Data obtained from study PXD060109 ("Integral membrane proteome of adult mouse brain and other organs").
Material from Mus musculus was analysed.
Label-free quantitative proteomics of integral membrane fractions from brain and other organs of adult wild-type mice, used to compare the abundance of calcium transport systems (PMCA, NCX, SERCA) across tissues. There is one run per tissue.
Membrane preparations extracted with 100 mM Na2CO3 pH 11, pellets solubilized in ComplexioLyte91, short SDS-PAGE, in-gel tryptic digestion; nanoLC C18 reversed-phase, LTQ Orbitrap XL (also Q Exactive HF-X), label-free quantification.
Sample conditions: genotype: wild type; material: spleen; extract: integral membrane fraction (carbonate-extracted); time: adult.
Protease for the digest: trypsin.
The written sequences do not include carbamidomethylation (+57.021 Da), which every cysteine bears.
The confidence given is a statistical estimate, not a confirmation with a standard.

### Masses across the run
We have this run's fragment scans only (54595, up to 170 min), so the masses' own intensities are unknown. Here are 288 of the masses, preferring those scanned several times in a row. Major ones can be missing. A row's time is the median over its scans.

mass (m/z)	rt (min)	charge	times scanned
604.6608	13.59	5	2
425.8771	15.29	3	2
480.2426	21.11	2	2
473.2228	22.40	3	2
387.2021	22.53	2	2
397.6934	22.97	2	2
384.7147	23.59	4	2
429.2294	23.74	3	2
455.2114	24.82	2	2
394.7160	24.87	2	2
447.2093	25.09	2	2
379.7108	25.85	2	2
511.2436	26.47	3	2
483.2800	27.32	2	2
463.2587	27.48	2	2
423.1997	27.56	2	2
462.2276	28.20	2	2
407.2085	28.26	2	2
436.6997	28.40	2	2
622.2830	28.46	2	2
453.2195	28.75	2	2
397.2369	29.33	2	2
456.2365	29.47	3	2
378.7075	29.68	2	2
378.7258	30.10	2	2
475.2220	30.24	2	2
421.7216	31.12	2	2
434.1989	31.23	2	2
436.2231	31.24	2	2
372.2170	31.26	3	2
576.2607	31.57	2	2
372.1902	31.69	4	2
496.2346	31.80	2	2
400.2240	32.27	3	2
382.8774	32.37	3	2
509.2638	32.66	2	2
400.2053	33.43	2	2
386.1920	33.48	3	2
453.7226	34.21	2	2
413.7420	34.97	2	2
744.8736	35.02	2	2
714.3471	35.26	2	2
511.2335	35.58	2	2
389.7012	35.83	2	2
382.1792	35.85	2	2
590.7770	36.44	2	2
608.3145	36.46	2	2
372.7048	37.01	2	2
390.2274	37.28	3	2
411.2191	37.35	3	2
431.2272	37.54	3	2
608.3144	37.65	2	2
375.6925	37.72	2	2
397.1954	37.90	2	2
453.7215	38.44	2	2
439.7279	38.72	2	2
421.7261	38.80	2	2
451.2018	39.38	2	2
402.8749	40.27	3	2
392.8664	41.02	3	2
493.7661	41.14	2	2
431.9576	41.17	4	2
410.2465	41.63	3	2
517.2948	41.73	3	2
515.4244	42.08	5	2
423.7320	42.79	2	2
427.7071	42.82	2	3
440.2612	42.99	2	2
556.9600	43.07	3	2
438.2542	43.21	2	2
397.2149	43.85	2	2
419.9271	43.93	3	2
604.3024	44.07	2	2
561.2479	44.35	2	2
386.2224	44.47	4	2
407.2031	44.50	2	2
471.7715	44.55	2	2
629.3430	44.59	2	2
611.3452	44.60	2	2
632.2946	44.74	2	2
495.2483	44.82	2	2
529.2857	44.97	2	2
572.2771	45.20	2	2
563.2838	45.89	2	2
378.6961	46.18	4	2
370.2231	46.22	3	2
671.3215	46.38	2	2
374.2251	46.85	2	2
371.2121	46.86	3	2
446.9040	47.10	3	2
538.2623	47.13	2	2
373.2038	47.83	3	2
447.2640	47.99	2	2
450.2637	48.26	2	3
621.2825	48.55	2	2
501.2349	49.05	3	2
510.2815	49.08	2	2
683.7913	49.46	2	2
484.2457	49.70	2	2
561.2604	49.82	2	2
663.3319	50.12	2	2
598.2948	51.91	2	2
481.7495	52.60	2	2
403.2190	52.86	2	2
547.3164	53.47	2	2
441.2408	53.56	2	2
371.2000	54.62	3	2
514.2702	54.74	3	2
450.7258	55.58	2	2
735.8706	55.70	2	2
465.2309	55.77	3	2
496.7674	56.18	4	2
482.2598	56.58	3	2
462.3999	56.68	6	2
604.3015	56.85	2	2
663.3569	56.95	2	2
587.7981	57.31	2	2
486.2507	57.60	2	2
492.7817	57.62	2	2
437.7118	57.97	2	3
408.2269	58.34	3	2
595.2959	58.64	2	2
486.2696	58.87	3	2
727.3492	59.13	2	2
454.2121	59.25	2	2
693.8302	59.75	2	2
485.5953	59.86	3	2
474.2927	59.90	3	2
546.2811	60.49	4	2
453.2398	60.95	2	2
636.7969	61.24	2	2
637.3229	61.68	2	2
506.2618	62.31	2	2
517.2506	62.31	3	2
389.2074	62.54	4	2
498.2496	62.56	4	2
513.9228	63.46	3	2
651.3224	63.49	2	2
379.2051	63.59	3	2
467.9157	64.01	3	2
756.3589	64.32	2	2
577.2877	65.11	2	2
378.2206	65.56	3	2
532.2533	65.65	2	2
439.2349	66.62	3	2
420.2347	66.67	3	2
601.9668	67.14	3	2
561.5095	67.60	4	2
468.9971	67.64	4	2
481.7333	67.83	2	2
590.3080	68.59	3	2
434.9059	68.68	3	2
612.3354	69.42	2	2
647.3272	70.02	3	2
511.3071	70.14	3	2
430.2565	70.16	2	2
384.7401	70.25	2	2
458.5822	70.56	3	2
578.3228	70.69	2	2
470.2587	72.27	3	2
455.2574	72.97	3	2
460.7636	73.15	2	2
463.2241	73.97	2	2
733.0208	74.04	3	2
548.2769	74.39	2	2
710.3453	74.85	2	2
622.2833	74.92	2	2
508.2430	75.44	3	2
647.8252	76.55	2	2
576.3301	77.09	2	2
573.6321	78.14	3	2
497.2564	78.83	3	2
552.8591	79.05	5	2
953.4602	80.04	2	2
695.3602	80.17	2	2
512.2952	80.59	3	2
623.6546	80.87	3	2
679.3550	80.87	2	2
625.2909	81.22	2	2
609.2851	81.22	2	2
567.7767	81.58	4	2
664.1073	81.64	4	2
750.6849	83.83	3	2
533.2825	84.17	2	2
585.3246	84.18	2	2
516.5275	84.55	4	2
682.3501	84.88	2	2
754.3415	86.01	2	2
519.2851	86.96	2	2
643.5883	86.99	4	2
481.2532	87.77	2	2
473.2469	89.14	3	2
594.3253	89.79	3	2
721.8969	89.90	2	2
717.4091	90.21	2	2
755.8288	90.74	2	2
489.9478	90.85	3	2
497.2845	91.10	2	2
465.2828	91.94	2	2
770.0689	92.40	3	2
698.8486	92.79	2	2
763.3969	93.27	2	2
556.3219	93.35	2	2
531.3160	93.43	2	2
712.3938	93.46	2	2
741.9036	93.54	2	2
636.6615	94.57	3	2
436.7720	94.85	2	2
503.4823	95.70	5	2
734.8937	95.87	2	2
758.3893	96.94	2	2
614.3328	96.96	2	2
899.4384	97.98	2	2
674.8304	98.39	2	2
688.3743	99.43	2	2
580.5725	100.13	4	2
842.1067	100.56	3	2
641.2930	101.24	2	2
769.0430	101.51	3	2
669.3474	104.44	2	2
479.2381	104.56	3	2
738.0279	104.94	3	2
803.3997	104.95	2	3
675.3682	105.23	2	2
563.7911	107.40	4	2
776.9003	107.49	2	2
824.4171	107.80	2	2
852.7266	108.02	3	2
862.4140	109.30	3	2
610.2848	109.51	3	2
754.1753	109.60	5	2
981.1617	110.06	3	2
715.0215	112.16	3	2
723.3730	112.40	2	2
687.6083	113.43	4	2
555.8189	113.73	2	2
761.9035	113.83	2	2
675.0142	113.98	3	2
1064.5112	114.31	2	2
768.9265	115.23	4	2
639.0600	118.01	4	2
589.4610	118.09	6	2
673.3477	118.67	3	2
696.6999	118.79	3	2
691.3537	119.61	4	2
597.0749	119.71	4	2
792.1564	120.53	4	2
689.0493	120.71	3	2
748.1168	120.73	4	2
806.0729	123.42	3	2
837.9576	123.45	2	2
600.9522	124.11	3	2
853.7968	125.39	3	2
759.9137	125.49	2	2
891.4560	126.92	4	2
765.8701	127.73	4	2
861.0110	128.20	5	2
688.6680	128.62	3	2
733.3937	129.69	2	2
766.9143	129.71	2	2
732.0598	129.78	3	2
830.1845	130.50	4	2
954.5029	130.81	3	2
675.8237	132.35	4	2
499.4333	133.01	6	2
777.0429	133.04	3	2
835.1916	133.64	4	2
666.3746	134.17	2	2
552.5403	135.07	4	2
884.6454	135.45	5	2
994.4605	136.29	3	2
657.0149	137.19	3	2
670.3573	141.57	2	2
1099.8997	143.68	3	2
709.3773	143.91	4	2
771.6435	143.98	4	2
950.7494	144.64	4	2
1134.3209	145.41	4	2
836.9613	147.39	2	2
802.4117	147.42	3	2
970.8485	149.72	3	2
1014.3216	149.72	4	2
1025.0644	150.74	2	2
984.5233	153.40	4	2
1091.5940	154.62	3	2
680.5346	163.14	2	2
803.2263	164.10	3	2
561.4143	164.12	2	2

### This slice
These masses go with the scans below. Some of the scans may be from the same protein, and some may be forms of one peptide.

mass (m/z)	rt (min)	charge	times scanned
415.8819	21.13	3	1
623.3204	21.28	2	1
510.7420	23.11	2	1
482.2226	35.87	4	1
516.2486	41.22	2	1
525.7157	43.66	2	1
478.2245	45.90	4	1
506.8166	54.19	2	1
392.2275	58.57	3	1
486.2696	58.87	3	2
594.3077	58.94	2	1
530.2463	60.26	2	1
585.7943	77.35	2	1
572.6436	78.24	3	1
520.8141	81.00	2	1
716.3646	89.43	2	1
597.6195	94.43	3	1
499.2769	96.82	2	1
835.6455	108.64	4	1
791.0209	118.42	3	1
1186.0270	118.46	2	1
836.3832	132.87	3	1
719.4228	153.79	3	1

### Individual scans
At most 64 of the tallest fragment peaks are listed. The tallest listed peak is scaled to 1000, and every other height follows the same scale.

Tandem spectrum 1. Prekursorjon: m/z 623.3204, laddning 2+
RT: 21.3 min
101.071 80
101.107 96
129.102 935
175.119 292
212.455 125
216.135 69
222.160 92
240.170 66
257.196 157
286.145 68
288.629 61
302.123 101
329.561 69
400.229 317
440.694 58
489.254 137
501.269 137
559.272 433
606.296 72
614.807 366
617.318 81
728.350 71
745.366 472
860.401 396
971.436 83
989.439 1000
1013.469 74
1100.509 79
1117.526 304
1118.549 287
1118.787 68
Putative IDs:
- KKEDQQWQR [99%]
Interpreted peaks: imm(Q) at 101.07, a1 at 101.11, y1 at 175.12, b2-NH3 at 240.17, b2 at 257.20, y3 at 489.25, b4 at 501.27, y8(2+) at 559.27, p-NH3(2+) at 614.81, y4 at 617.32, y5-NH3 at 728.35, y5 at 745.37, y6 at 860.40, y7-H2O at 971.44, y7 at 989.44, y8-NH3 at 1100.51, y8 at 1117.53

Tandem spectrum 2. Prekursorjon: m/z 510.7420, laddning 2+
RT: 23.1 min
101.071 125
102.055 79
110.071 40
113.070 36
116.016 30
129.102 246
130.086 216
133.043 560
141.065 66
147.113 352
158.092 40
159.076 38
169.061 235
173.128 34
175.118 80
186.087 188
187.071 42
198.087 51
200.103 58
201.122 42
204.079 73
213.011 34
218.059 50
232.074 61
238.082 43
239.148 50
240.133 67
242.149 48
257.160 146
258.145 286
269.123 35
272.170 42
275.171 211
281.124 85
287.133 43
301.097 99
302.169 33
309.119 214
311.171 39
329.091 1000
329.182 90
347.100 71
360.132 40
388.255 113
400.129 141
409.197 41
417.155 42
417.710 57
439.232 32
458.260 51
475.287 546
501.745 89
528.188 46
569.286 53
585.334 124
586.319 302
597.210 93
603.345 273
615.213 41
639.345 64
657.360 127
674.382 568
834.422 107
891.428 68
Putative IDs:
- EGCAQSLQK [99%]
Interpreted peaks: imm(Q) at 101.07, a1 at 102.06, y1-H2O at 129.10, y1-NH3 at 130.09, imm(C(cam)) at 133.04, y1 at 147.11, a2 at 159.08, b2-H2O at 169.06, internal SL-CO at 173.13, b2 at 187.07, internal AQ at 200.10, internal SL at 201.12, internal CA-CO at 204.08, internal GC at 218.06, internal CA at 232.07, internal LQ at 242.15, y2-H2O at 257.16, y2-NH3 at 258.15, internal AQS-H2O at 269.12, y2 at 275.17, internal AQS at 287.13, b3-H2O at 329.09, y6-NH3(2+) at 329.18, b3 at 347.10, internal CAQ at 360.13, y3 at 388.26, b4-H2O at 400.13, y7-NH3(2+) at 409.20, internal GCAQ at 417.16, y7(2+) at 417.71, y4-NH3 at 458.26, y4 at 475.29, b5-H2O at 528.19, y5-H2O at 585.33, y5-NH3 at 586.32, y5 at 603.35, b6-H2O at 615.21, y6-NH3 at 657.36, y6 at 674.38, y8 at 891.43

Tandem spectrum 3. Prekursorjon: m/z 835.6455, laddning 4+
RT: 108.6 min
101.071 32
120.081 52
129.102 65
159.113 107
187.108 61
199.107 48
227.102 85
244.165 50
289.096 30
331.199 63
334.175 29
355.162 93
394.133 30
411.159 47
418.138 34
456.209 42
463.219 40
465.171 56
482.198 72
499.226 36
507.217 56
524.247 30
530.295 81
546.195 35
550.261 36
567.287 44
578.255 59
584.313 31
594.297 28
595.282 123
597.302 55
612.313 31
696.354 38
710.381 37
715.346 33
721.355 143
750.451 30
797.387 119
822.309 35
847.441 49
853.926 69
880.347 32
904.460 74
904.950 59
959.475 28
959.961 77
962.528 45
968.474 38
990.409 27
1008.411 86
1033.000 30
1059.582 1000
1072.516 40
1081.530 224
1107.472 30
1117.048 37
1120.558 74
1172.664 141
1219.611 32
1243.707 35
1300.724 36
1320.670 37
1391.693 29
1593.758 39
Putative IDs:
- SVFECQEQVAPEQTLSDATVCLHIHESPK [99%]
Interpreted peaks: imm(Q) at 101.07, imm(F) at 120.08, y1-H2O at 129.10, a2 at 159.11, b2 at 187.11, internal PE-CO at 199.11, internal PE at 227.10, y2 at 244.17, internal CQ at 289.10, y3 at 331.20, b3 at 334.18, internal PEQ at 355.16, internal ECQ at 418.14, internal PEQT at 456.21, b4 at 463.22, internal CQEQ at 546.20, y5 at 597.30, y12(2+) at 696.35, y6 at 710.38, y19(3+) at 721.36, y14(2+) at 797.39, y7 at 847.44, y15(2+) at 853.93, b7 at 880.35, y16(2+) at 904.46, y17-H2O(2+) at 959.48, y17-NH3(2+) at 959.96, y17(2+) at 968.47, b8-H2O at 990.41, b8 at 1008.41, y18(2+) at 1033.00, y19-H2O(2+) at 1072.52, y19(2+) at 1081.53, b9 at 1107.47, y20(2+) at 1117.05, y9 at 1120.56, y10 at 1219.61, y11 at 1320.67, y12 at 1391.69, y14 at 1593.76
Another precursor seems to contribute: AANNGALPPDLSYIVR (2+), giving b6 at 499.23, b7 at 612.31, y6 at 750.45, y8 at 962.53, y9 at 1059.58, y10 at 1172.66, y11 at 1243.71, y12 at 1300.72

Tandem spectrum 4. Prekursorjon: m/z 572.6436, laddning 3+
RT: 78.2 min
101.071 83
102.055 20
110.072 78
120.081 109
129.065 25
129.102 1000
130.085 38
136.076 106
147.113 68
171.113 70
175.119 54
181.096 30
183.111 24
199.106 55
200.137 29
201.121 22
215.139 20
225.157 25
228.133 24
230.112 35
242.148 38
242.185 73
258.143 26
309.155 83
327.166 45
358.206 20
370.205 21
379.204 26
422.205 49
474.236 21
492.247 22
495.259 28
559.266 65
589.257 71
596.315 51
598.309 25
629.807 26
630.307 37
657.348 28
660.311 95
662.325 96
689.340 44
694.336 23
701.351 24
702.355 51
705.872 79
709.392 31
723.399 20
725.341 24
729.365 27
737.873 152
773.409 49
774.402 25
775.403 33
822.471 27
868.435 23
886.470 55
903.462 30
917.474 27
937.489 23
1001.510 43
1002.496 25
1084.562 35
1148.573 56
Putative IDs:
- LKPTQFDLLTHM[+15.9949]QK [99%]
Interpreted peaks: imm(Q) at 101.07, imm(H) at 110.07, imm(F) at 120.08, y1-H2O at 129.10, y1-NH3 at 130.09, y1 at 147.11, b2-NH3 at 225.16, b2 at 242.19, y2-NH3 at 258.14, internal PTQ-H2O at 309.16, internal PTQ at 327.17, b6(2+) at 358.21, y3 at 422.21, internal PTQF at 474.24, y8-H2O(2+) at 492.25, y4 at 559.27, internal PTQFD at 589.26, y5-CH4SO at 596.32, y10-H2O(2+) at 629.81, y10-NH3(2+) at 630.31, y11-CH4SO(2+) at 657.35, y5 at 660.31, y11(2+) at 689.34, y12-CH4SO(2+) at 705.87, y6-CH4SO at 709.39, y12-NH3(2+) at 729.37, y12(2+) at 737.87, y6 at 773.41, y7 at 886.47, y8 at 1001.51, y9 at 1148.57

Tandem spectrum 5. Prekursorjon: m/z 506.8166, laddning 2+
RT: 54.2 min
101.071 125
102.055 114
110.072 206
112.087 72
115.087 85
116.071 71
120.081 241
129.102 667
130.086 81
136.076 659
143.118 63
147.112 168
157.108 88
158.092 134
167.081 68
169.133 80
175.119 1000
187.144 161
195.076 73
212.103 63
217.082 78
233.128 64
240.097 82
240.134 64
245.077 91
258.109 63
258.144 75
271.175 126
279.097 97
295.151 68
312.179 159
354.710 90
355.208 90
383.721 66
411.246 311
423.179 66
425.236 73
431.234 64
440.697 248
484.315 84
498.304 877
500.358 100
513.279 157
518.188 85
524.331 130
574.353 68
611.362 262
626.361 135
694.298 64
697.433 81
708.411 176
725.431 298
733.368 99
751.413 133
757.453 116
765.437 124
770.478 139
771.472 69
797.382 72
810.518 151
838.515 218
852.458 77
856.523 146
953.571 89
Putative IDs:
- RVQELVLR [99%]
Interpreted peaks: imm(Q) at 101.07, imm(E) at 102.06, imm(R-NH3) at 112.09, y1-H2O at 157.11, y1-NH3 at 158.09, y1 at 175.12, y2-NH3 at 271.18, b6-NH3(2+) at 354.71, b7-NH3(2+) at 411.25, p-NH3(2+) at 498.30, y4 at 500.36, b4 at 513.28, b5 at 626.36, a6 at 697.43, b6-NH3 at 708.41, b6 at 725.43, y6 at 757.45, a7 at 810.52, b7 at 838.52, y7 at 856.52

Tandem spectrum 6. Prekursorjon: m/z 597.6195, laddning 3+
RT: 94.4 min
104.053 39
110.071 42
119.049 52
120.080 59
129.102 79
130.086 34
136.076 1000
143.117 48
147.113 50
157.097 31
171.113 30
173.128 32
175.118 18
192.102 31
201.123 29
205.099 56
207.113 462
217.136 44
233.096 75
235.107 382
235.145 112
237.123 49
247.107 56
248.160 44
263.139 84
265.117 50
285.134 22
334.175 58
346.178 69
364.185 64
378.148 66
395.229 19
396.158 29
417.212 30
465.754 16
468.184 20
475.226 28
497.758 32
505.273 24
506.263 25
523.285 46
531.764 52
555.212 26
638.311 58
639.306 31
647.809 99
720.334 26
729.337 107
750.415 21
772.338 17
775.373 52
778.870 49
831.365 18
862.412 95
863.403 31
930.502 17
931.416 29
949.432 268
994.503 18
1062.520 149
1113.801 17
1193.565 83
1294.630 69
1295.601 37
Putative IDs:
- YAVYTMISSHDQFTK [99%]
Interpreted peaks: imm(M) at 104.05, imm(H) at 110.07, imm(F) at 120.08, y1-H2O at 129.10, y1-NH3 at 130.09, imm(Y) at 136.08, internal AV-CO at 143.12, y1 at 147.11, internal AV at 171.11, internal IS-CO at 173.13, internal IS at 201.12, internal TM-CO at 205.10, a2 at 207.11, internal TM at 233.10, b2 at 235.11, internal VY-CO at 235.15, internal YT-CO at 237.12, internal YT-H2O at 247.11, y2 at 248.16, internal VY at 263.14, internal YT at 265.12, b3 at 334.18, internal TMI at 346.18, internal VYT at 364.19, internal YTM-H2O at 378.15, y3 at 395.23, internal YTM at 396.16, internal SHDQ at 468.18, y8(2+) at 475.23, y4-H2O at 505.27, y4-NH3 at 506.26, y4 at 523.29, y9(2+) at 531.76, y5 at 638.31, y11-NH3(2+) at 639.31, y11(2+) at 647.81, y12-H2O(2+) at 720.33, b6 at 729.34, b13(2+) at 772.34, y6 at 775.37, y13(2+) at 778.87, y7 at 862.41, y8-H2O at 931.42, y8 at 949.43, y9 at 1062.52, y10 at 1193.57, y11 at 1294.63

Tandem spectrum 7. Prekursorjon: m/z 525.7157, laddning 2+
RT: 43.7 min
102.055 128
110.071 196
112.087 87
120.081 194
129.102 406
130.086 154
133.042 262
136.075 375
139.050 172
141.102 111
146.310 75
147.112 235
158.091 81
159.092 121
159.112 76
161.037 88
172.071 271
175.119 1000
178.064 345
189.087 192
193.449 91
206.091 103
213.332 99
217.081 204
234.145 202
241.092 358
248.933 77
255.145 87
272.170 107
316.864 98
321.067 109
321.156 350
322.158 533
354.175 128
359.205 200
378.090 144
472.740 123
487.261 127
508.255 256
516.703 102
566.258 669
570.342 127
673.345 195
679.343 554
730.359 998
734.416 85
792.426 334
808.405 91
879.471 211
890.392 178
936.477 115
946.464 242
Putative IDs:
- CCGWQSPR [99%]
Interpreted peaks: imm(R-NH3) at 112.09, a1 at 133.04, y1-NH3 at 158.09, imm(W) at 159.09, y1 at 175.12, y2-NH3 at 255.15, y2 at 272.17, b2 at 321.07, y3 at 359.21, b3 at 378.09, y4 at 487.26, p-H2O(2+) at 516.70, y5 at 673.35, y6 at 730.36, y7 at 890.39
Another precursor seems to contribute: NGSLICTASK (2+), giving y1 at 147.11, b2 at 172.07, y2 at 234.15, y5 at 566.26, y6 at 679.34, y7 at 792.43, y9 at 936.48

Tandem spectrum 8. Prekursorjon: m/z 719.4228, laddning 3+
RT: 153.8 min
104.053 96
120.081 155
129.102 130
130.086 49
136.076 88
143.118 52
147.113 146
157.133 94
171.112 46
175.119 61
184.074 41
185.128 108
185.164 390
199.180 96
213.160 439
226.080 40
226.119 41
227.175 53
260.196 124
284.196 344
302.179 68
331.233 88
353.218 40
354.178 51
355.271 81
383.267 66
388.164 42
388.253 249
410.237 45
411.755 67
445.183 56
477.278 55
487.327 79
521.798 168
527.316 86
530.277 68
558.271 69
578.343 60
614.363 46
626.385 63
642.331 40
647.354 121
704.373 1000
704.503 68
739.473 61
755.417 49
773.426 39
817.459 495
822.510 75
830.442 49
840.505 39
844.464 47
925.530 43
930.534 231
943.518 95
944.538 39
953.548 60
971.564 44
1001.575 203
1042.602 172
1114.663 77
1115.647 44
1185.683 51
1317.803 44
Putative IDs:
- VLAVSGVLTMALALLGCVGALK [99%]
Interpreted peaks: imm(M) at 104.05, y1-H2O at 129.10, y1-NH3 at 130.09, internal AV-CO at 143.12, y1 at 147.11, internal LA-CO at 157.13, internal AV at 171.11, internal LA at 185.13, a2 at 185.16, internal LL-CO at 199.18, b2 at 213.16, internal LL at 227.18, y2 at 260.20, b3 at 284.20, y3 at 331.23, a4 at 355.27, b4 at 383.27, internal CVGA at 388.16, y4 at 388.25, y5 at 487.33, b6 at 527.32, b7 at 626.39, y6 at 647.35, y7 at 704.37, b8 at 739.47, y8 at 817.46, b9-H2O at 822.51, b9 at 840.51, y9 at 930.53, b10-H2O at 953.55, b10 at 971.56, y10 at 1001.58, b11 at 1042.60, y11 at 1114.66, y12 at 1185.68

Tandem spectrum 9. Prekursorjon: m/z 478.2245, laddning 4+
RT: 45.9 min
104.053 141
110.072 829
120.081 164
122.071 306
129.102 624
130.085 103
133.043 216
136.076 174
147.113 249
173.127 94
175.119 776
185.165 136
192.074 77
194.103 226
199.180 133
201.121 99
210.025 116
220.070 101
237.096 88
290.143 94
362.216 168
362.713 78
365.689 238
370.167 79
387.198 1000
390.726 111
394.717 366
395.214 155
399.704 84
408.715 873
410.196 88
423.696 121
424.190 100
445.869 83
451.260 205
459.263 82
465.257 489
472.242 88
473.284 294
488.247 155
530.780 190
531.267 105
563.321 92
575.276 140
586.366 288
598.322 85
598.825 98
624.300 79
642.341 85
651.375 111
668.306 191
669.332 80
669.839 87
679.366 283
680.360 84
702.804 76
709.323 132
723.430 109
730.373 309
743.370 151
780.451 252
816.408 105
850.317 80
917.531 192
Putative IDs:
- RGQHSLHLMCDSTPDR [99%]
Interpreted peaks: imm(M) at 104.05, imm(H) at 110.07, imm(C(cam)) at 133.04, internal SL-CO at 173.13, y1 at 175.12, y3(2+) at 194.10, internal SL at 201.12, y2 at 290.14, y3 at 387.20, b7(2+) at 408.72, b11(3+) at 445.87, b8(2+) at 465.26, y4 at 488.25, b9(2+) at 530.78, y5 at 575.28, b11(2+) at 668.31, b6 at 679.37

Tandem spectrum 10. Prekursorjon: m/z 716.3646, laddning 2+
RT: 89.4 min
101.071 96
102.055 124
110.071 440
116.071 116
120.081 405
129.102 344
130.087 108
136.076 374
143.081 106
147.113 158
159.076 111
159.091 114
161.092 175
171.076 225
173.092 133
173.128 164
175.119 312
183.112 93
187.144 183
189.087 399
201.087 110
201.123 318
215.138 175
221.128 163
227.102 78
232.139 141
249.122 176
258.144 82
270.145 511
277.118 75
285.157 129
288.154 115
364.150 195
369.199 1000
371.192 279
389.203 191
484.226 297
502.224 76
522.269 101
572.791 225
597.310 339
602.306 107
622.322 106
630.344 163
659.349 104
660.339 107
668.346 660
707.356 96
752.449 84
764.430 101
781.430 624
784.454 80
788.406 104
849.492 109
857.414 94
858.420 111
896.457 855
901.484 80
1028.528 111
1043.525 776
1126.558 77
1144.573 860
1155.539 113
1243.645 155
Putative IDs:
- STVTFDLALDHGR [99%]
Interpreted peaks: imm(H) at 110.07, imm(F) at 120.08, a2 at 161.09, b2-H2O at 171.08, internal TV-CO at 173.13, y1 at 175.12, internal TV-H2O at 183.11, b2 at 189.09, internal TV at 201.12, internal TF-CO at 221.13, y2 at 232.14, internal TF at 249.12, b3-H2O at 270.15, b3 at 288.15, internal TFD at 364.15, y3 at 369.20, b4-H2O at 371.19, b4 at 389.20, y4 at 484.23, y9(2+) at 522.27, y10(2+) at 572.79, y5 at 597.31, y11(2+) at 622.32, y6 at 668.35, p-H2O(2+) at 707.36, y7 at 781.43, y8 at 896.46, y9 at 1043.53, y10-H2O at 1126.56, y10 at 1144.57, y11 at 1243.65

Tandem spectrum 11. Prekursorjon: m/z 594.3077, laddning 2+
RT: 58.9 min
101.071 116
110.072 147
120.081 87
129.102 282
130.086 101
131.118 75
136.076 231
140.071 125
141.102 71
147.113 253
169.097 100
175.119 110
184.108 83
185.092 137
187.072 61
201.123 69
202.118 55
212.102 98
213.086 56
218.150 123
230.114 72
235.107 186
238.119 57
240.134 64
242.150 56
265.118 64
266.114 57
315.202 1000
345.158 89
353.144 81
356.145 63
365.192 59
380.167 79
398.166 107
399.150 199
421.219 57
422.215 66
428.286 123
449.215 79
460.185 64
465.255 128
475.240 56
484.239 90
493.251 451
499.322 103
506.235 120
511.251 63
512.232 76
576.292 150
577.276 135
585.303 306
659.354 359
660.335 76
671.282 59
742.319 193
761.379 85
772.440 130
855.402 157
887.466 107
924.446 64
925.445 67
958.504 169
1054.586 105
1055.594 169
Putative IDs:
- QTADICALPAK [99%]
Interpreted peaks: a1 at 101.07, y1-H2O at 129.10, y1-NH3 at 130.09, internal PA-CO at 141.10, y1 at 147.11, internal PA at 169.10, internal AD at 187.07, y2-NH3 at 201.12, a2 at 202.12, b2-H2O at 212.10, b2-NH3 at 213.09, y2 at 218.15, b2 at 230.11, y3 at 315.20, internal ICA at 345.16, b4-H2O at 398.17, b4-NH3 at 399.15, y4 at 428.29, internal ADIC at 460.19, y5 at 499.32, b5-H2O at 511.25, b5-NH3 at 512.23, p-H2O(2+) at 585.30, y6 at 659.35, b6-H2O at 671.28, b7-H2O at 742.32, y7 at 772.44, b8-H2O at 855.40, y8 at 887.47, y9 at 958.50

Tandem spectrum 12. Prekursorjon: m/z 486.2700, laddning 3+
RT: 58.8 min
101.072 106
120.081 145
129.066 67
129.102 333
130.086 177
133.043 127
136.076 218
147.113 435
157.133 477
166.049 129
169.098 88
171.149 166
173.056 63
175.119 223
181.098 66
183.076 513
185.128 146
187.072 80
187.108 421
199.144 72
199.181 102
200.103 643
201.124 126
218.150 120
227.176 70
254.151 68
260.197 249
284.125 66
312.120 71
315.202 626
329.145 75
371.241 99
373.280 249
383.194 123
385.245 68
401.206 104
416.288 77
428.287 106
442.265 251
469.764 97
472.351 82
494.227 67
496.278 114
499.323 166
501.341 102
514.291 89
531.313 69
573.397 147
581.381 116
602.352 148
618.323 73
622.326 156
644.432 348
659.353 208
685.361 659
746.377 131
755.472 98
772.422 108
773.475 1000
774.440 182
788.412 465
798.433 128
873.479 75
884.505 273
Relative to scan 11, this peptide measures about 269.19 Da heavier. Recurring here: that scan's y1, y2, y3, y4, y5 and y6.
Putative IDs:
- LRQTADICALPAK [99%]
Interpreted peaks: imm(Q) at 101.07, y1-H2O at 129.10, y1-NH3 at 130.09, imm(C(cam)) at 133.04, y1 at 147.11, y2-NH3 at 201.12, y2 at 218.15, y3 at 315.20, y4 at 428.29, y5 at 499.32, y6 at 659.35, b6 at 685.36
Another precursor seems to contribute: AQEATVLLK (2+), giving b2 at 200.10, y2 at 260.20, b3 at 329.15, y3 at 373.28, y4 at 472.35, y5 at 573.40, y6 at 644.43, y7 at 773.48

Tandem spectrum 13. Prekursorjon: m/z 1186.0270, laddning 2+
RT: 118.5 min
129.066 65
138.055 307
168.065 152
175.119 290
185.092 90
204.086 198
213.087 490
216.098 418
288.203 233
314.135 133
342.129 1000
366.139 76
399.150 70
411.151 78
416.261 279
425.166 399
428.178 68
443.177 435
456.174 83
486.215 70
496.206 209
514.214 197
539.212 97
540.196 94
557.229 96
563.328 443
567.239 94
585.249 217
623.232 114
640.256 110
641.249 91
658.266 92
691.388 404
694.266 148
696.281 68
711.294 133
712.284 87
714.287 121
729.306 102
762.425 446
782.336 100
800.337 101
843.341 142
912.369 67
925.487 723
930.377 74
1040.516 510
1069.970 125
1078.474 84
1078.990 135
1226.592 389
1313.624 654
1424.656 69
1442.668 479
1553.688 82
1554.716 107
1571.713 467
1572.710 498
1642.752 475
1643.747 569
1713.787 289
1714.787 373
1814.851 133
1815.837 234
Putative IDs:
- TNPDETAAEESWDYAQFQLR [99%]
Interpreted peaks: y1 at 175.12, internal PD-CO at 185.09, internal PD at 213.09, b2 at 216.10, y2 at 288.20, internal PDE at 342.13, b4-NH3 at 411.15, y3 at 416.26, b4 at 428.18, internal PDET at 443.18, internal NPDE at 456.17, internal PDETA at 514.21, b5-H2O at 539.21, b5-NH3 at 540.20, y4 at 563.33, internal PDETAA at 585.25, b6-H2O at 640.26, b6 at 658.27, y5 at 691.39, b7-H2O at 711.29, b7-NH3 at 712.28, b7 at 729.31, y6 at 762.43, b8-H2O at 782.34, b8 at 800.34, y7 at 925.49, y8 at 1040.52, y18-NH3(2+) at 1069.97, y18(2+) at 1078.47, y9 at 1226.59, y10 at 1313.62, y11-H2O at 1424.66, y11 at 1442.67, y12-H2O at 1553.69, y12 at 1571.71, y12+i at 1572.71, y13 at 1642.75, y13+i at 1643.75, y14 at 1713.79, y14+i at 1714.79

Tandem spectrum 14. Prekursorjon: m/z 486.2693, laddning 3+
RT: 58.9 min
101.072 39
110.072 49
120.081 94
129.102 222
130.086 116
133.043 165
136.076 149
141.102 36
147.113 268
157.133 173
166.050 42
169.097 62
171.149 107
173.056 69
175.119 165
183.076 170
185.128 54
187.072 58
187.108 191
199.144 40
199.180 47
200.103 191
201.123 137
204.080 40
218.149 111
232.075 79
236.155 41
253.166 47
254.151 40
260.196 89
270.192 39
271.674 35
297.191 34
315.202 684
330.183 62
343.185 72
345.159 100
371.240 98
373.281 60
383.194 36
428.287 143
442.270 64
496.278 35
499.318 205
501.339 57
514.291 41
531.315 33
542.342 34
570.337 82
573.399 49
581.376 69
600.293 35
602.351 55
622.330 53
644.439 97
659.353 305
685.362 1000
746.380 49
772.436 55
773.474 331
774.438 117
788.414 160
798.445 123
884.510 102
Same precursor as scan 12 and at about the same time. Recurring here: that scan's b6, y1, y2, y3, y4, y5 and y6.
Putative IDs:
- LRQTADICALPAK [99%]
Interpreted peaks: imm(Q) at 101.07, y1-H2O at 129.10, y1-NH3 at 130.09, imm(C(cam)) at 133.04, internal PA-CO at 141.10, y1 at 147.11, internal AL-CO at 157.13, internal PA at 169.10, internal AL at 185.13, internal AD at 187.07, y2-NH3 at 201.12, internal CA-CO at 204.08, y2 at 218.15, internal CA at 232.08, b2-NH3 at 253.17, b2 at 270.19, y3-H2O at 297.19, y3 at 315.20, y6(2+) at 330.18, b6(2+) at 343.19, internal ICA at 345.16, y4 at 428.29, y5 at 499.32, a5 at 542.34, b5 at 570.34, y6 at 659.35, b6 at 685.36, y7 at 772.44, b7 at 798.45

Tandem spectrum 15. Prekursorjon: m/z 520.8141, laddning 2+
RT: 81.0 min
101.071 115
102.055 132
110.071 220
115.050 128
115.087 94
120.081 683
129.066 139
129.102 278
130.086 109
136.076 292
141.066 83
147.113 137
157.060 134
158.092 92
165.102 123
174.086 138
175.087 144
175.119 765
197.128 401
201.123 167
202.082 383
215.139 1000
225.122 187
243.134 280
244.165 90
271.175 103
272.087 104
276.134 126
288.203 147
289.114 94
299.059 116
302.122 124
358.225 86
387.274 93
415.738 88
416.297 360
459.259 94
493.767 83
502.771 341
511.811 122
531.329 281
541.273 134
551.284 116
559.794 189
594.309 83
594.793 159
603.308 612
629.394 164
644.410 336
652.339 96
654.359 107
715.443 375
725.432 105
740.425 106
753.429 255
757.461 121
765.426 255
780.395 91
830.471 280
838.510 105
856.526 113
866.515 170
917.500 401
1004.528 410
Relative to scan 5, the neutral mass is about 28.00 Da heavier. Recurring here: that scan's y1, y6 and y7. Moved by the same mass: scan 5's b4 to 541.27, b5 to 654.36, b6 to 753.43, b7 to 866.52.
Putative IDs:
- [+27.9949]-RVQELVLR [80%]
Interpreted peaks: imm(Q) at 101.07, imm(E) at 102.06, y1-NH3 at 158.09, y1 at 175.12, y2-NH3 at 271.18, y2 at 288.20, y3 at 387.27, p-H2O(2+) at 511.81, b4 at 541.27, y5 at 629.39, b5 at 654.36, a6 at 725.43, y6-NH3 at 740.43, b6 at 753.43, y6 at 757.46, y7-H2O at 838.51, y7 at 856.53, b7 at 866.52

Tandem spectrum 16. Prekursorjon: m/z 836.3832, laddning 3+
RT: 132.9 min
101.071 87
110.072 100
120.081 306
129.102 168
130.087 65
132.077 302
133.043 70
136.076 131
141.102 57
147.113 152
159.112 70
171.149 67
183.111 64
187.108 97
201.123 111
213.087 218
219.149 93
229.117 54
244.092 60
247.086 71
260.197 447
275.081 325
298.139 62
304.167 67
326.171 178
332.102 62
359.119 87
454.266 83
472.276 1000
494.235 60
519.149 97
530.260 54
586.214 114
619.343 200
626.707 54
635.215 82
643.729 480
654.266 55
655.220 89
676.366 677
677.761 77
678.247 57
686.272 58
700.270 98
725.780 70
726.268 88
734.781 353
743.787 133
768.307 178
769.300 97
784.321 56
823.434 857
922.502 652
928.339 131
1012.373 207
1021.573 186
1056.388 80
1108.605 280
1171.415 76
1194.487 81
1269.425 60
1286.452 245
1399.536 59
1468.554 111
Putative IDs:
- NCGADHICQDDLSVVFGFPDLK [99%]
Interpreted peaks: imm(Q) at 101.07, imm(H) at 110.07, imm(F) at 120.08, y1-H2O at 129.10, y1-NH3 at 130.09, imm(C(cam)) at 133.04, y1 at 147.11, internal SV-CO at 159.11, internal LS-H2O at 183.11, internal SV at 187.11, internal LS at 201.12, internal PD at 213.09, internal DL at 229.12, internal QD at 244.09, a2 at 247.09, y2 at 260.20, b2 at 275.08, internal VFG at 304.17, internal PDL at 326.17, b3 at 332.10, internal QDD at 359.12, y4-H2O at 454.27, y4 at 472.28, internal CQDD at 519.15, b10(2+) at 586.21, y5 at 619.34, b11-NH3(2+) at 635.22, b11(2+) at 643.73, b6 at 655.22, y6 at 676.37, b12(2+) at 700.27, b13-H2O(2+) at 734.78, b13(2+) at 743.79, b7 at 768.31, b14-H2O(2+) at 784.32, y7 at 823.43, y8 at 922.50, b8 at 928.34, y9 at 1021.57, b9 at 1056.39, y10 at 1108.61, b10 at 1171.42, b11-NH3 at 1269.43, b11 at 1286.45, b12 at 1399.54, b13-H2O at 1468.55

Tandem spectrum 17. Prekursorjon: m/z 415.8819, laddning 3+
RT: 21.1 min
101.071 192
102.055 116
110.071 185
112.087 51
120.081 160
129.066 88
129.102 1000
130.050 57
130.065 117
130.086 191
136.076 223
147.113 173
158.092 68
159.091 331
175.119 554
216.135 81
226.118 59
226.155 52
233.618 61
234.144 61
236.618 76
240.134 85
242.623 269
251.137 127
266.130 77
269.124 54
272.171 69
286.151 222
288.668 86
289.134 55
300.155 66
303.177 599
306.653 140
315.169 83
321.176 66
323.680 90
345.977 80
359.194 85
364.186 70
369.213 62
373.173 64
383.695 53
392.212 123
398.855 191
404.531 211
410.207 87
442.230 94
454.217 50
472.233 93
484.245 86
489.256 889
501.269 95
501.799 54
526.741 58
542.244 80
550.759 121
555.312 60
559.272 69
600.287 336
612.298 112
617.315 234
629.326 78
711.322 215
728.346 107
Same neutral mass as scan 1, at another charge and at about the same time. The peaks in common include scan 1's b4, y1, y3, y4 and y8(2+).
Putative IDs:
- KKEDQQWQR [99%]
Interpreted peaks: imm(Q) at 101.07, imm(E) at 102.06, imm(R-NH3) at 112.09, b2(2+) at 129.10, y1-NH3 at 158.09, imm(W) at 159.09, y1 at 175.12, y3-NH3(2+) at 236.62, b4-NH3(2+) at 242.62, b4(2+) at 251.14, y2-NH3 at 286.15, y2 at 303.18, b5-NH3(2+) at 306.65, b5(2+) at 315.17, b3-NH3 at 369.21, internal KED at 373.17, p-NH3(3+) at 410.21, b7(2+) at 472.23, b4-NH3 at 484.25, y3 at 489.26, b4 at 501.27, y8-NH3(2+) at 550.76, y8(2+) at 559.27, y4-NH3 at 600.29, b5-NH3 at 612.30, y4 at 617.32, b5 at 629.33, y5-NH3 at 728.35

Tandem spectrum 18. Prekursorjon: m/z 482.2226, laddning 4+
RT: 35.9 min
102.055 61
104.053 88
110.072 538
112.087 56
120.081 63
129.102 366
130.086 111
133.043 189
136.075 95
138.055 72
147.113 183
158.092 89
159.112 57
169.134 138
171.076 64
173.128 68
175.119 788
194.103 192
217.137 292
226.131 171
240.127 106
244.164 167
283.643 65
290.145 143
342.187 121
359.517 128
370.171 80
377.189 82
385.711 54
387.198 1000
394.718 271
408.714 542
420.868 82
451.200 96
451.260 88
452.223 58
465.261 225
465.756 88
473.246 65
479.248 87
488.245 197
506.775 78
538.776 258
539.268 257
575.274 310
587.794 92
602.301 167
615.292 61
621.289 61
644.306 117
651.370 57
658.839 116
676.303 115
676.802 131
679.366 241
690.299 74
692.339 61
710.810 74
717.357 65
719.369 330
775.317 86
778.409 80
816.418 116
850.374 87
Against scan 9, this peptide measures about 15.99 Da heavier. Recurring here: that scan's b7(2+), b8(2+), y1, y2, y3, y3(2+), y4 and y5. Moved by the same mass, divided by the ion's charge: scan 9's b9(2+) to 538.78, b11(2+) to 676.30, b11(3+) to 451.20.
Putative IDs:
- RGQHSLHLM[+15.9949]CDSTPDR [99%]
Interpreted peaks: imm(M) at 104.05, imm(H) at 110.07, imm(R-NH3) at 112.09, imm(C(cam)) at 133.04, y1-NH3 at 158.09, y1 at 175.12, y3(2+) at 194.10, b4(2+) at 240.13, b5(2+) at 283.64, y2 at 290.15, b3 at 342.19, b9(3+) at 359.52, y3-NH3 at 370.17, y3 at 387.20, b7(2+) at 408.71, b11(3+) at 451.20, b8(2+) at 465.26, b4 at 479.25, y4 at 488.25, b9(2+) at 538.78, y5 at 575.27, a6 at 651.37, b11(2+) at 676.30, b11(2+)+i at 676.80, b6 at 679.37, y6 at 690.30, b12-H2O(2+) at 710.81, b7 at 816.42

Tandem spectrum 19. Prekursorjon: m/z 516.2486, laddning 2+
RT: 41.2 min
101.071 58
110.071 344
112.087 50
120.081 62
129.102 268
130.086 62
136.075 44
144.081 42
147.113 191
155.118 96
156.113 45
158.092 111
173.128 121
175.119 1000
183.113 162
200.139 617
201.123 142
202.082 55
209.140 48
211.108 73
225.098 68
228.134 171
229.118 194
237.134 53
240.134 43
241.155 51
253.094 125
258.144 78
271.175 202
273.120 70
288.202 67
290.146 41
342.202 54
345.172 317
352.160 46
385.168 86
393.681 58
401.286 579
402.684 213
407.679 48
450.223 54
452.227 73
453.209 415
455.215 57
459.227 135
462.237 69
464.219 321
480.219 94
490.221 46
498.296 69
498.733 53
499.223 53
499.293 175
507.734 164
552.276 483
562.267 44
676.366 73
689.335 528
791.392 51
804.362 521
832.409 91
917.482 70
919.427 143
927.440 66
Putative IDs:
- NLDHVYDR [99%]
Interpreted peaks: imm(H) at 110.07, imm(R-NH3) at 112.09, imm(Y) at 136.08, y1-NH3 at 158.09, y1 at 175.12, a2 at 200.14, internal LD-CO at 201.12, internal HV-CO at 209.14, b2-NH3 at 211.11, internal DH-CO at 225.10, b2 at 228.13, internal LD at 229.12, internal HV at 237.13, internal DH at 253.09, y2-NH3 at 273.12, y2 at 290.15, y5(2+) at 345.17, internal DHV at 352.16, y6-H2O(2+) at 393.68, y6(2+) at 402.68, y7-H2O(2+) at 450.22, a4 at 452.23, y3 at 453.21, y7(2+) at 459.23, b4 at 480.22, p-NH3(2+) at 507.73, y4 at 552.28, b5-NH3 at 562.27, y5 at 689.34, y6 at 804.36

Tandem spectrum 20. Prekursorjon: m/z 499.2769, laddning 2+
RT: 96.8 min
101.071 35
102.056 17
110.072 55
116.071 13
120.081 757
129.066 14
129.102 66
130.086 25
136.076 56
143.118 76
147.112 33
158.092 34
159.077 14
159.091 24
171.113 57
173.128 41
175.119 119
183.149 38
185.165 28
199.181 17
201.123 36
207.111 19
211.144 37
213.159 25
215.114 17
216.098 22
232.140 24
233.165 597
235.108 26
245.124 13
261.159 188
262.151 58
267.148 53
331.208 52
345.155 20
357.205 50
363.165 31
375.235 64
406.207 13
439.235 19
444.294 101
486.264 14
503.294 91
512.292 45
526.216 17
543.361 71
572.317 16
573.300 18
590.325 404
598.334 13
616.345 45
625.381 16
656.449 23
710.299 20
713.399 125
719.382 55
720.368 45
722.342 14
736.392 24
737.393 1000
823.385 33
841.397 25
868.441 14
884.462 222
Putative IDs:
- LFFSQLSR [99%]
Interpreted peaks: imm(Q) at 101.07, imm(F) at 120.08, y1-NH3 at 158.09, internal LS-CO at 173.13, y1 at 175.12, internal LS at 201.12, internal FS-CO at 207.11, internal SQ at 216.10, a2 at 233.17, internal FS at 235.11, y2-NH3 at 245.12, b2 at 261.16, y2 at 262.15, internal FSQ-H2O at 345.16, internal FSQ at 363.17, y3 at 375.24, y4-NH3 at 486.26, y4 at 503.29, y5-H2O at 572.32, y5-NH3 at 573.30, y5 at 590.33, b6-NH3 at 719.38, y6-NH3 at 720.37, y6 at 737.39, y7 at 884.46
Another precursor seems to contribute: IPPDSETTLVLVGR (3+), giving b2 at 211.14, y2 at 232.14, y3 at 331.21, y4 at 444.29, y5 at 543.36, y6 at 656.45, b8 at 841.40

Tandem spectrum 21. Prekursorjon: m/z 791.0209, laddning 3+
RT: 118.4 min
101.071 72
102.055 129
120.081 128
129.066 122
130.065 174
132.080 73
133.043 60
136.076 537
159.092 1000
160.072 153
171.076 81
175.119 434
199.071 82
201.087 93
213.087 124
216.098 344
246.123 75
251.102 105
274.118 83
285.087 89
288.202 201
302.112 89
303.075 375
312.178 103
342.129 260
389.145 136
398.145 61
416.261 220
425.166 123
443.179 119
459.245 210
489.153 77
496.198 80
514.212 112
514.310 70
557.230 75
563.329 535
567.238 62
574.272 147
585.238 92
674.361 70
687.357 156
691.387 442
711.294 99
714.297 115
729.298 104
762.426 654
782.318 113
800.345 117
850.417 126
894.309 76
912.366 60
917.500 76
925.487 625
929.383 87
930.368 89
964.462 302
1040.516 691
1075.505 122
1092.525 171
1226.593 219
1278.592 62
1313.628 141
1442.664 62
Same neutral mass as scan 13, at another charge and at about the same time. Recurring here: scan 13's y4, y5, y6, y7, y8, y9, y10 and y11.
Putative IDs:
- TNPDETAAEESWDYAQFQLR [99%]
Interpreted peaks: imm(Q) at 101.07, imm(E) at 102.06, imm(F) at 120.08, imm(Y) at 136.08, imm(W) at 159.09, y1 at 175.12, b2-NH3 at 199.07, internal AE at 201.09, internal PD at 213.09, b2 at 216.10, internal SW-CO at 246.12, internal SW at 274.12, y2 at 288.20, internal WD at 302.11, internal PDE at 342.13, internal SWD at 389.15, y3 at 416.26, internal PDET at 443.18, internal PDETA at 514.21, y4 at 563.33, y5-NH3 at 674.36, y5 at 691.39, b7-H2O at 711.29, b7 at 729.30, y6 at 762.43, b8 at 800.35, y7 at 925.49, b9 at 929.38, y8 at 1040.52, y9 at 1226.59, y10 at 1313.63, y11 at 1442.66

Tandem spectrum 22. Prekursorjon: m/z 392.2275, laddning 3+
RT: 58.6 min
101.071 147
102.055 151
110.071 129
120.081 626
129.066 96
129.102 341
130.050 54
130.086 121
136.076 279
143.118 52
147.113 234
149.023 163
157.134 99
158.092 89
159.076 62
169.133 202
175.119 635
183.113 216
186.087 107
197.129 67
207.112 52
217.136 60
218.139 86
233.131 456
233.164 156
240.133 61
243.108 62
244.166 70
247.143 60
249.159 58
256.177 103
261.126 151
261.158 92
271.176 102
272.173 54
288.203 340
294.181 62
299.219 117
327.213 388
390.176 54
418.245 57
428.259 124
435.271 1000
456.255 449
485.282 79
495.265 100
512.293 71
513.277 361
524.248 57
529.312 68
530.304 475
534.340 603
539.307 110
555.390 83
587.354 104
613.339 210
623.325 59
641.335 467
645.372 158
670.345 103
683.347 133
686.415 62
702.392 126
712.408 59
Putative IDs:
- RVAEGQVFLR [99%]
Interpreted peaks: imm(Q) at 101.07, imm(E) at 102.06, b2-NH3(2+) at 120.08, y1-NH3 at 158.09, y1 at 175.12, internal GQ at 186.09, y3(2+) at 218.14, internal FL-CO at 233.16, internal VF at 247.14, b2 at 256.18, internal FL at 261.16, y2-NH3 at 271.18, y2 at 288.20, a3 at 299.22, b3 at 327.21, y3-NH3 at 418.25, a4 at 428.26, y3 at 435.27, b4 at 456.26, a5 at 485.28, b5-H2O at 495.27, b5 at 513.28, y4 at 534.34, a6 at 613.34, b6-H2O at 623.33, b6 at 641.34, y5-NH3 at 645.37, y6-NH3 at 702.39

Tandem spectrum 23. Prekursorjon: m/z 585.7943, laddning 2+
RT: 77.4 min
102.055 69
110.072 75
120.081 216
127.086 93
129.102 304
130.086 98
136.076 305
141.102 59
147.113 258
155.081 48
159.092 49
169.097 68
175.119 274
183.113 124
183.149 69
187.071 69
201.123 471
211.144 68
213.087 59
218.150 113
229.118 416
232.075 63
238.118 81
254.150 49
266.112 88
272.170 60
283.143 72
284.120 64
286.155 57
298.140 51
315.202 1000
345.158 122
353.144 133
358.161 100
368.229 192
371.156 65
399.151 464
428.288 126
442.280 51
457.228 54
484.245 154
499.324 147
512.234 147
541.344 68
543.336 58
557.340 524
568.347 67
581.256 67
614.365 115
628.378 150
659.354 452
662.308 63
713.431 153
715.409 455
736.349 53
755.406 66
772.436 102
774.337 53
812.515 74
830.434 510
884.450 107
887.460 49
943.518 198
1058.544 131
Against scan 11, this peptide measures about 17.03 Da lighter. Shared peaks include that scan's y1, y2, y3, y4, y5, y6, y7 and y8. Shifted by that mass: scan 11's b2 to 213.09.
Putative IDs:
- [-17.0265]-QTADICALPAK [99%]
Interpreted peaks: y1-H2O at 129.10, y1-NH3 at 130.09, y1 at 147.11, y2-NH3 at 201.12, b2 at 213.09, y2 at 218.15, b3-H2O at 266.11, y3 at 315.20, internal ICA at 345.16, a4 at 371.16, b4 at 399.15, y4 at 428.29, y5 at 499.32, b5 at 512.23, y6 at 659.35, y7-NH3 at 755.41, y7 at 772.44, y8 at 887.46
Another precursor seems to contribute: DLEVVATPVAR (2+), giving y1 at 175.12, b2 at 229.12, b3 at 358.16, y4 at 442.28, b4 at 457.23, y6 at 614.37, y7 at 713.43

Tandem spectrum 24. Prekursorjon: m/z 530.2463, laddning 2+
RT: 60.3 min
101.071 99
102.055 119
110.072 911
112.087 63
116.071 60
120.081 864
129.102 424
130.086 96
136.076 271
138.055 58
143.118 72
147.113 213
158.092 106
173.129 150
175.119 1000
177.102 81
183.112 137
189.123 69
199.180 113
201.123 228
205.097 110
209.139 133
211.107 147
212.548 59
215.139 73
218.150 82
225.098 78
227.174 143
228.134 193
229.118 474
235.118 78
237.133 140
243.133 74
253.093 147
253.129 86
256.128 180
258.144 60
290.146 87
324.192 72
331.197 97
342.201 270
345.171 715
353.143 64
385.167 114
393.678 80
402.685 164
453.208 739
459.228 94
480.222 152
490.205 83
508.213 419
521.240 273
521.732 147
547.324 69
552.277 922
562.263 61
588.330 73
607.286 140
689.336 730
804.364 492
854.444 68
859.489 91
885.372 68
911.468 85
Against scan 19, the neutral mass is about 28.00 Da heavier. The peaks in common include that scan's y2, y3, y4, y5, y5(2+), y6, y6(2+) and y7(2+). Moved by the same mass: that scan's b2 to 256.13, b4 to 508.21.
Putative IDs:
- [+27.9949]-NLDHVYDR [85%]
Interpreted peaks: imm(H) at 110.07, imm(R-NH3) at 112.09, imm(Y) at 136.08, y1-NH3 at 158.09, y1 at 175.12, internal LD-CO at 201.12, internal HV-CO at 209.14, internal DH-CO at 225.10, a2 at 228.13, internal LD at 229.12, internal HV at 237.13, internal DH at 253.09, b2 at 256.13, y2 at 290.15, y5(2+) at 345.17, b3-H2O at 353.14, y6-H2O(2+) at 393.68, y6(2+) at 402.69, y3 at 453.21, y7(2+) at 459.23, a4 at 480.22, b4-H2O at 490.21, b4 at 508.21, p-H2O(2+) at 521.24, p-NH3(2+) at 521.73, y4 at 552.28, b5 at 607.29, y5 at 689.34, y6 at 804.36, b7 at 885.37

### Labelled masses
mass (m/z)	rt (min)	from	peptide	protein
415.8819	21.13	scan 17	KKEDQQWQR	Itgax
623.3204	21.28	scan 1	KKEDQQWQR	Itgax
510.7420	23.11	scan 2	EGCAQSLQK	Cd37
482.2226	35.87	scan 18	RGQHSLHLM[+15.9949]CDSTPDR	Itgax
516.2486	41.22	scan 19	NLDHVYDR	Cd37
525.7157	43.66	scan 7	CCGWQSPR	Cd37
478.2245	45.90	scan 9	RGQHSLHLMCDSTPDR	Itgax
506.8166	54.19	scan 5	RVQELVLR	Cd37
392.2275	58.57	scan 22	RVAEGQVFLR	Itgax
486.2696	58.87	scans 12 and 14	LRQTADICALPAK	Cd37
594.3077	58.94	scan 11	QTADICALPAK	Cd37
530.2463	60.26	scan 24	[+27.9949]-NLDHVYDR	Cd37
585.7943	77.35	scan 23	[-17.0265]-QTADICALPAK	Cd37
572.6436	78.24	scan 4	LKPTQFDLLTHM[+15.9949]QK	Itgax
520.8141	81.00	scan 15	[+27.9949]-RVQELVLR (uncertain)	Cd37, if the peptide is right
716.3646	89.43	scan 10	STVTFDLALDHGR	Itgax
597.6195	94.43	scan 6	YAVYTMISSHDQFTK	Itgax
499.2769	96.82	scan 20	LFFSQLSR	Cd37
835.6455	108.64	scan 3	SVFECQEQVAPEQTLSDATVCLHIHESPK	Itgax
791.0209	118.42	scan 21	TNPDETAAEESWDYAQFQLR	Cd37
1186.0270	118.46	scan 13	TNPDETAAEESWDYAQFQLR	Cd37
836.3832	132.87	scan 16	NCGADHICQDDLSVVFGFPDLK	Itgax
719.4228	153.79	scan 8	VLAVSGVLTMALALLGCVGALK	Cd37

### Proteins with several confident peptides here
- Scans 1, 3, 4, 6, 9, 10, 16, 17, 18 and 22: 8 peptides of Integrin alpha-X (Itgax, Q9QXH4). These scans cover residues 636-664, 672-684, 769-790, 830-864, 932-946 and 1012-1025 of its 1169 residues.
- Scans 2, 5, 7, 8, 11, 12, 13, 14, 19, 20, 21, 23 and 24: 9 peptides of Leukocyte antigen CD37 (Cd37, Q61470). These scans cover residues 60-81, 118-125, 132-159, 196-203, 210-222, 228-236 and 269-276 of its 281 residues. Scan 15 may belong here too.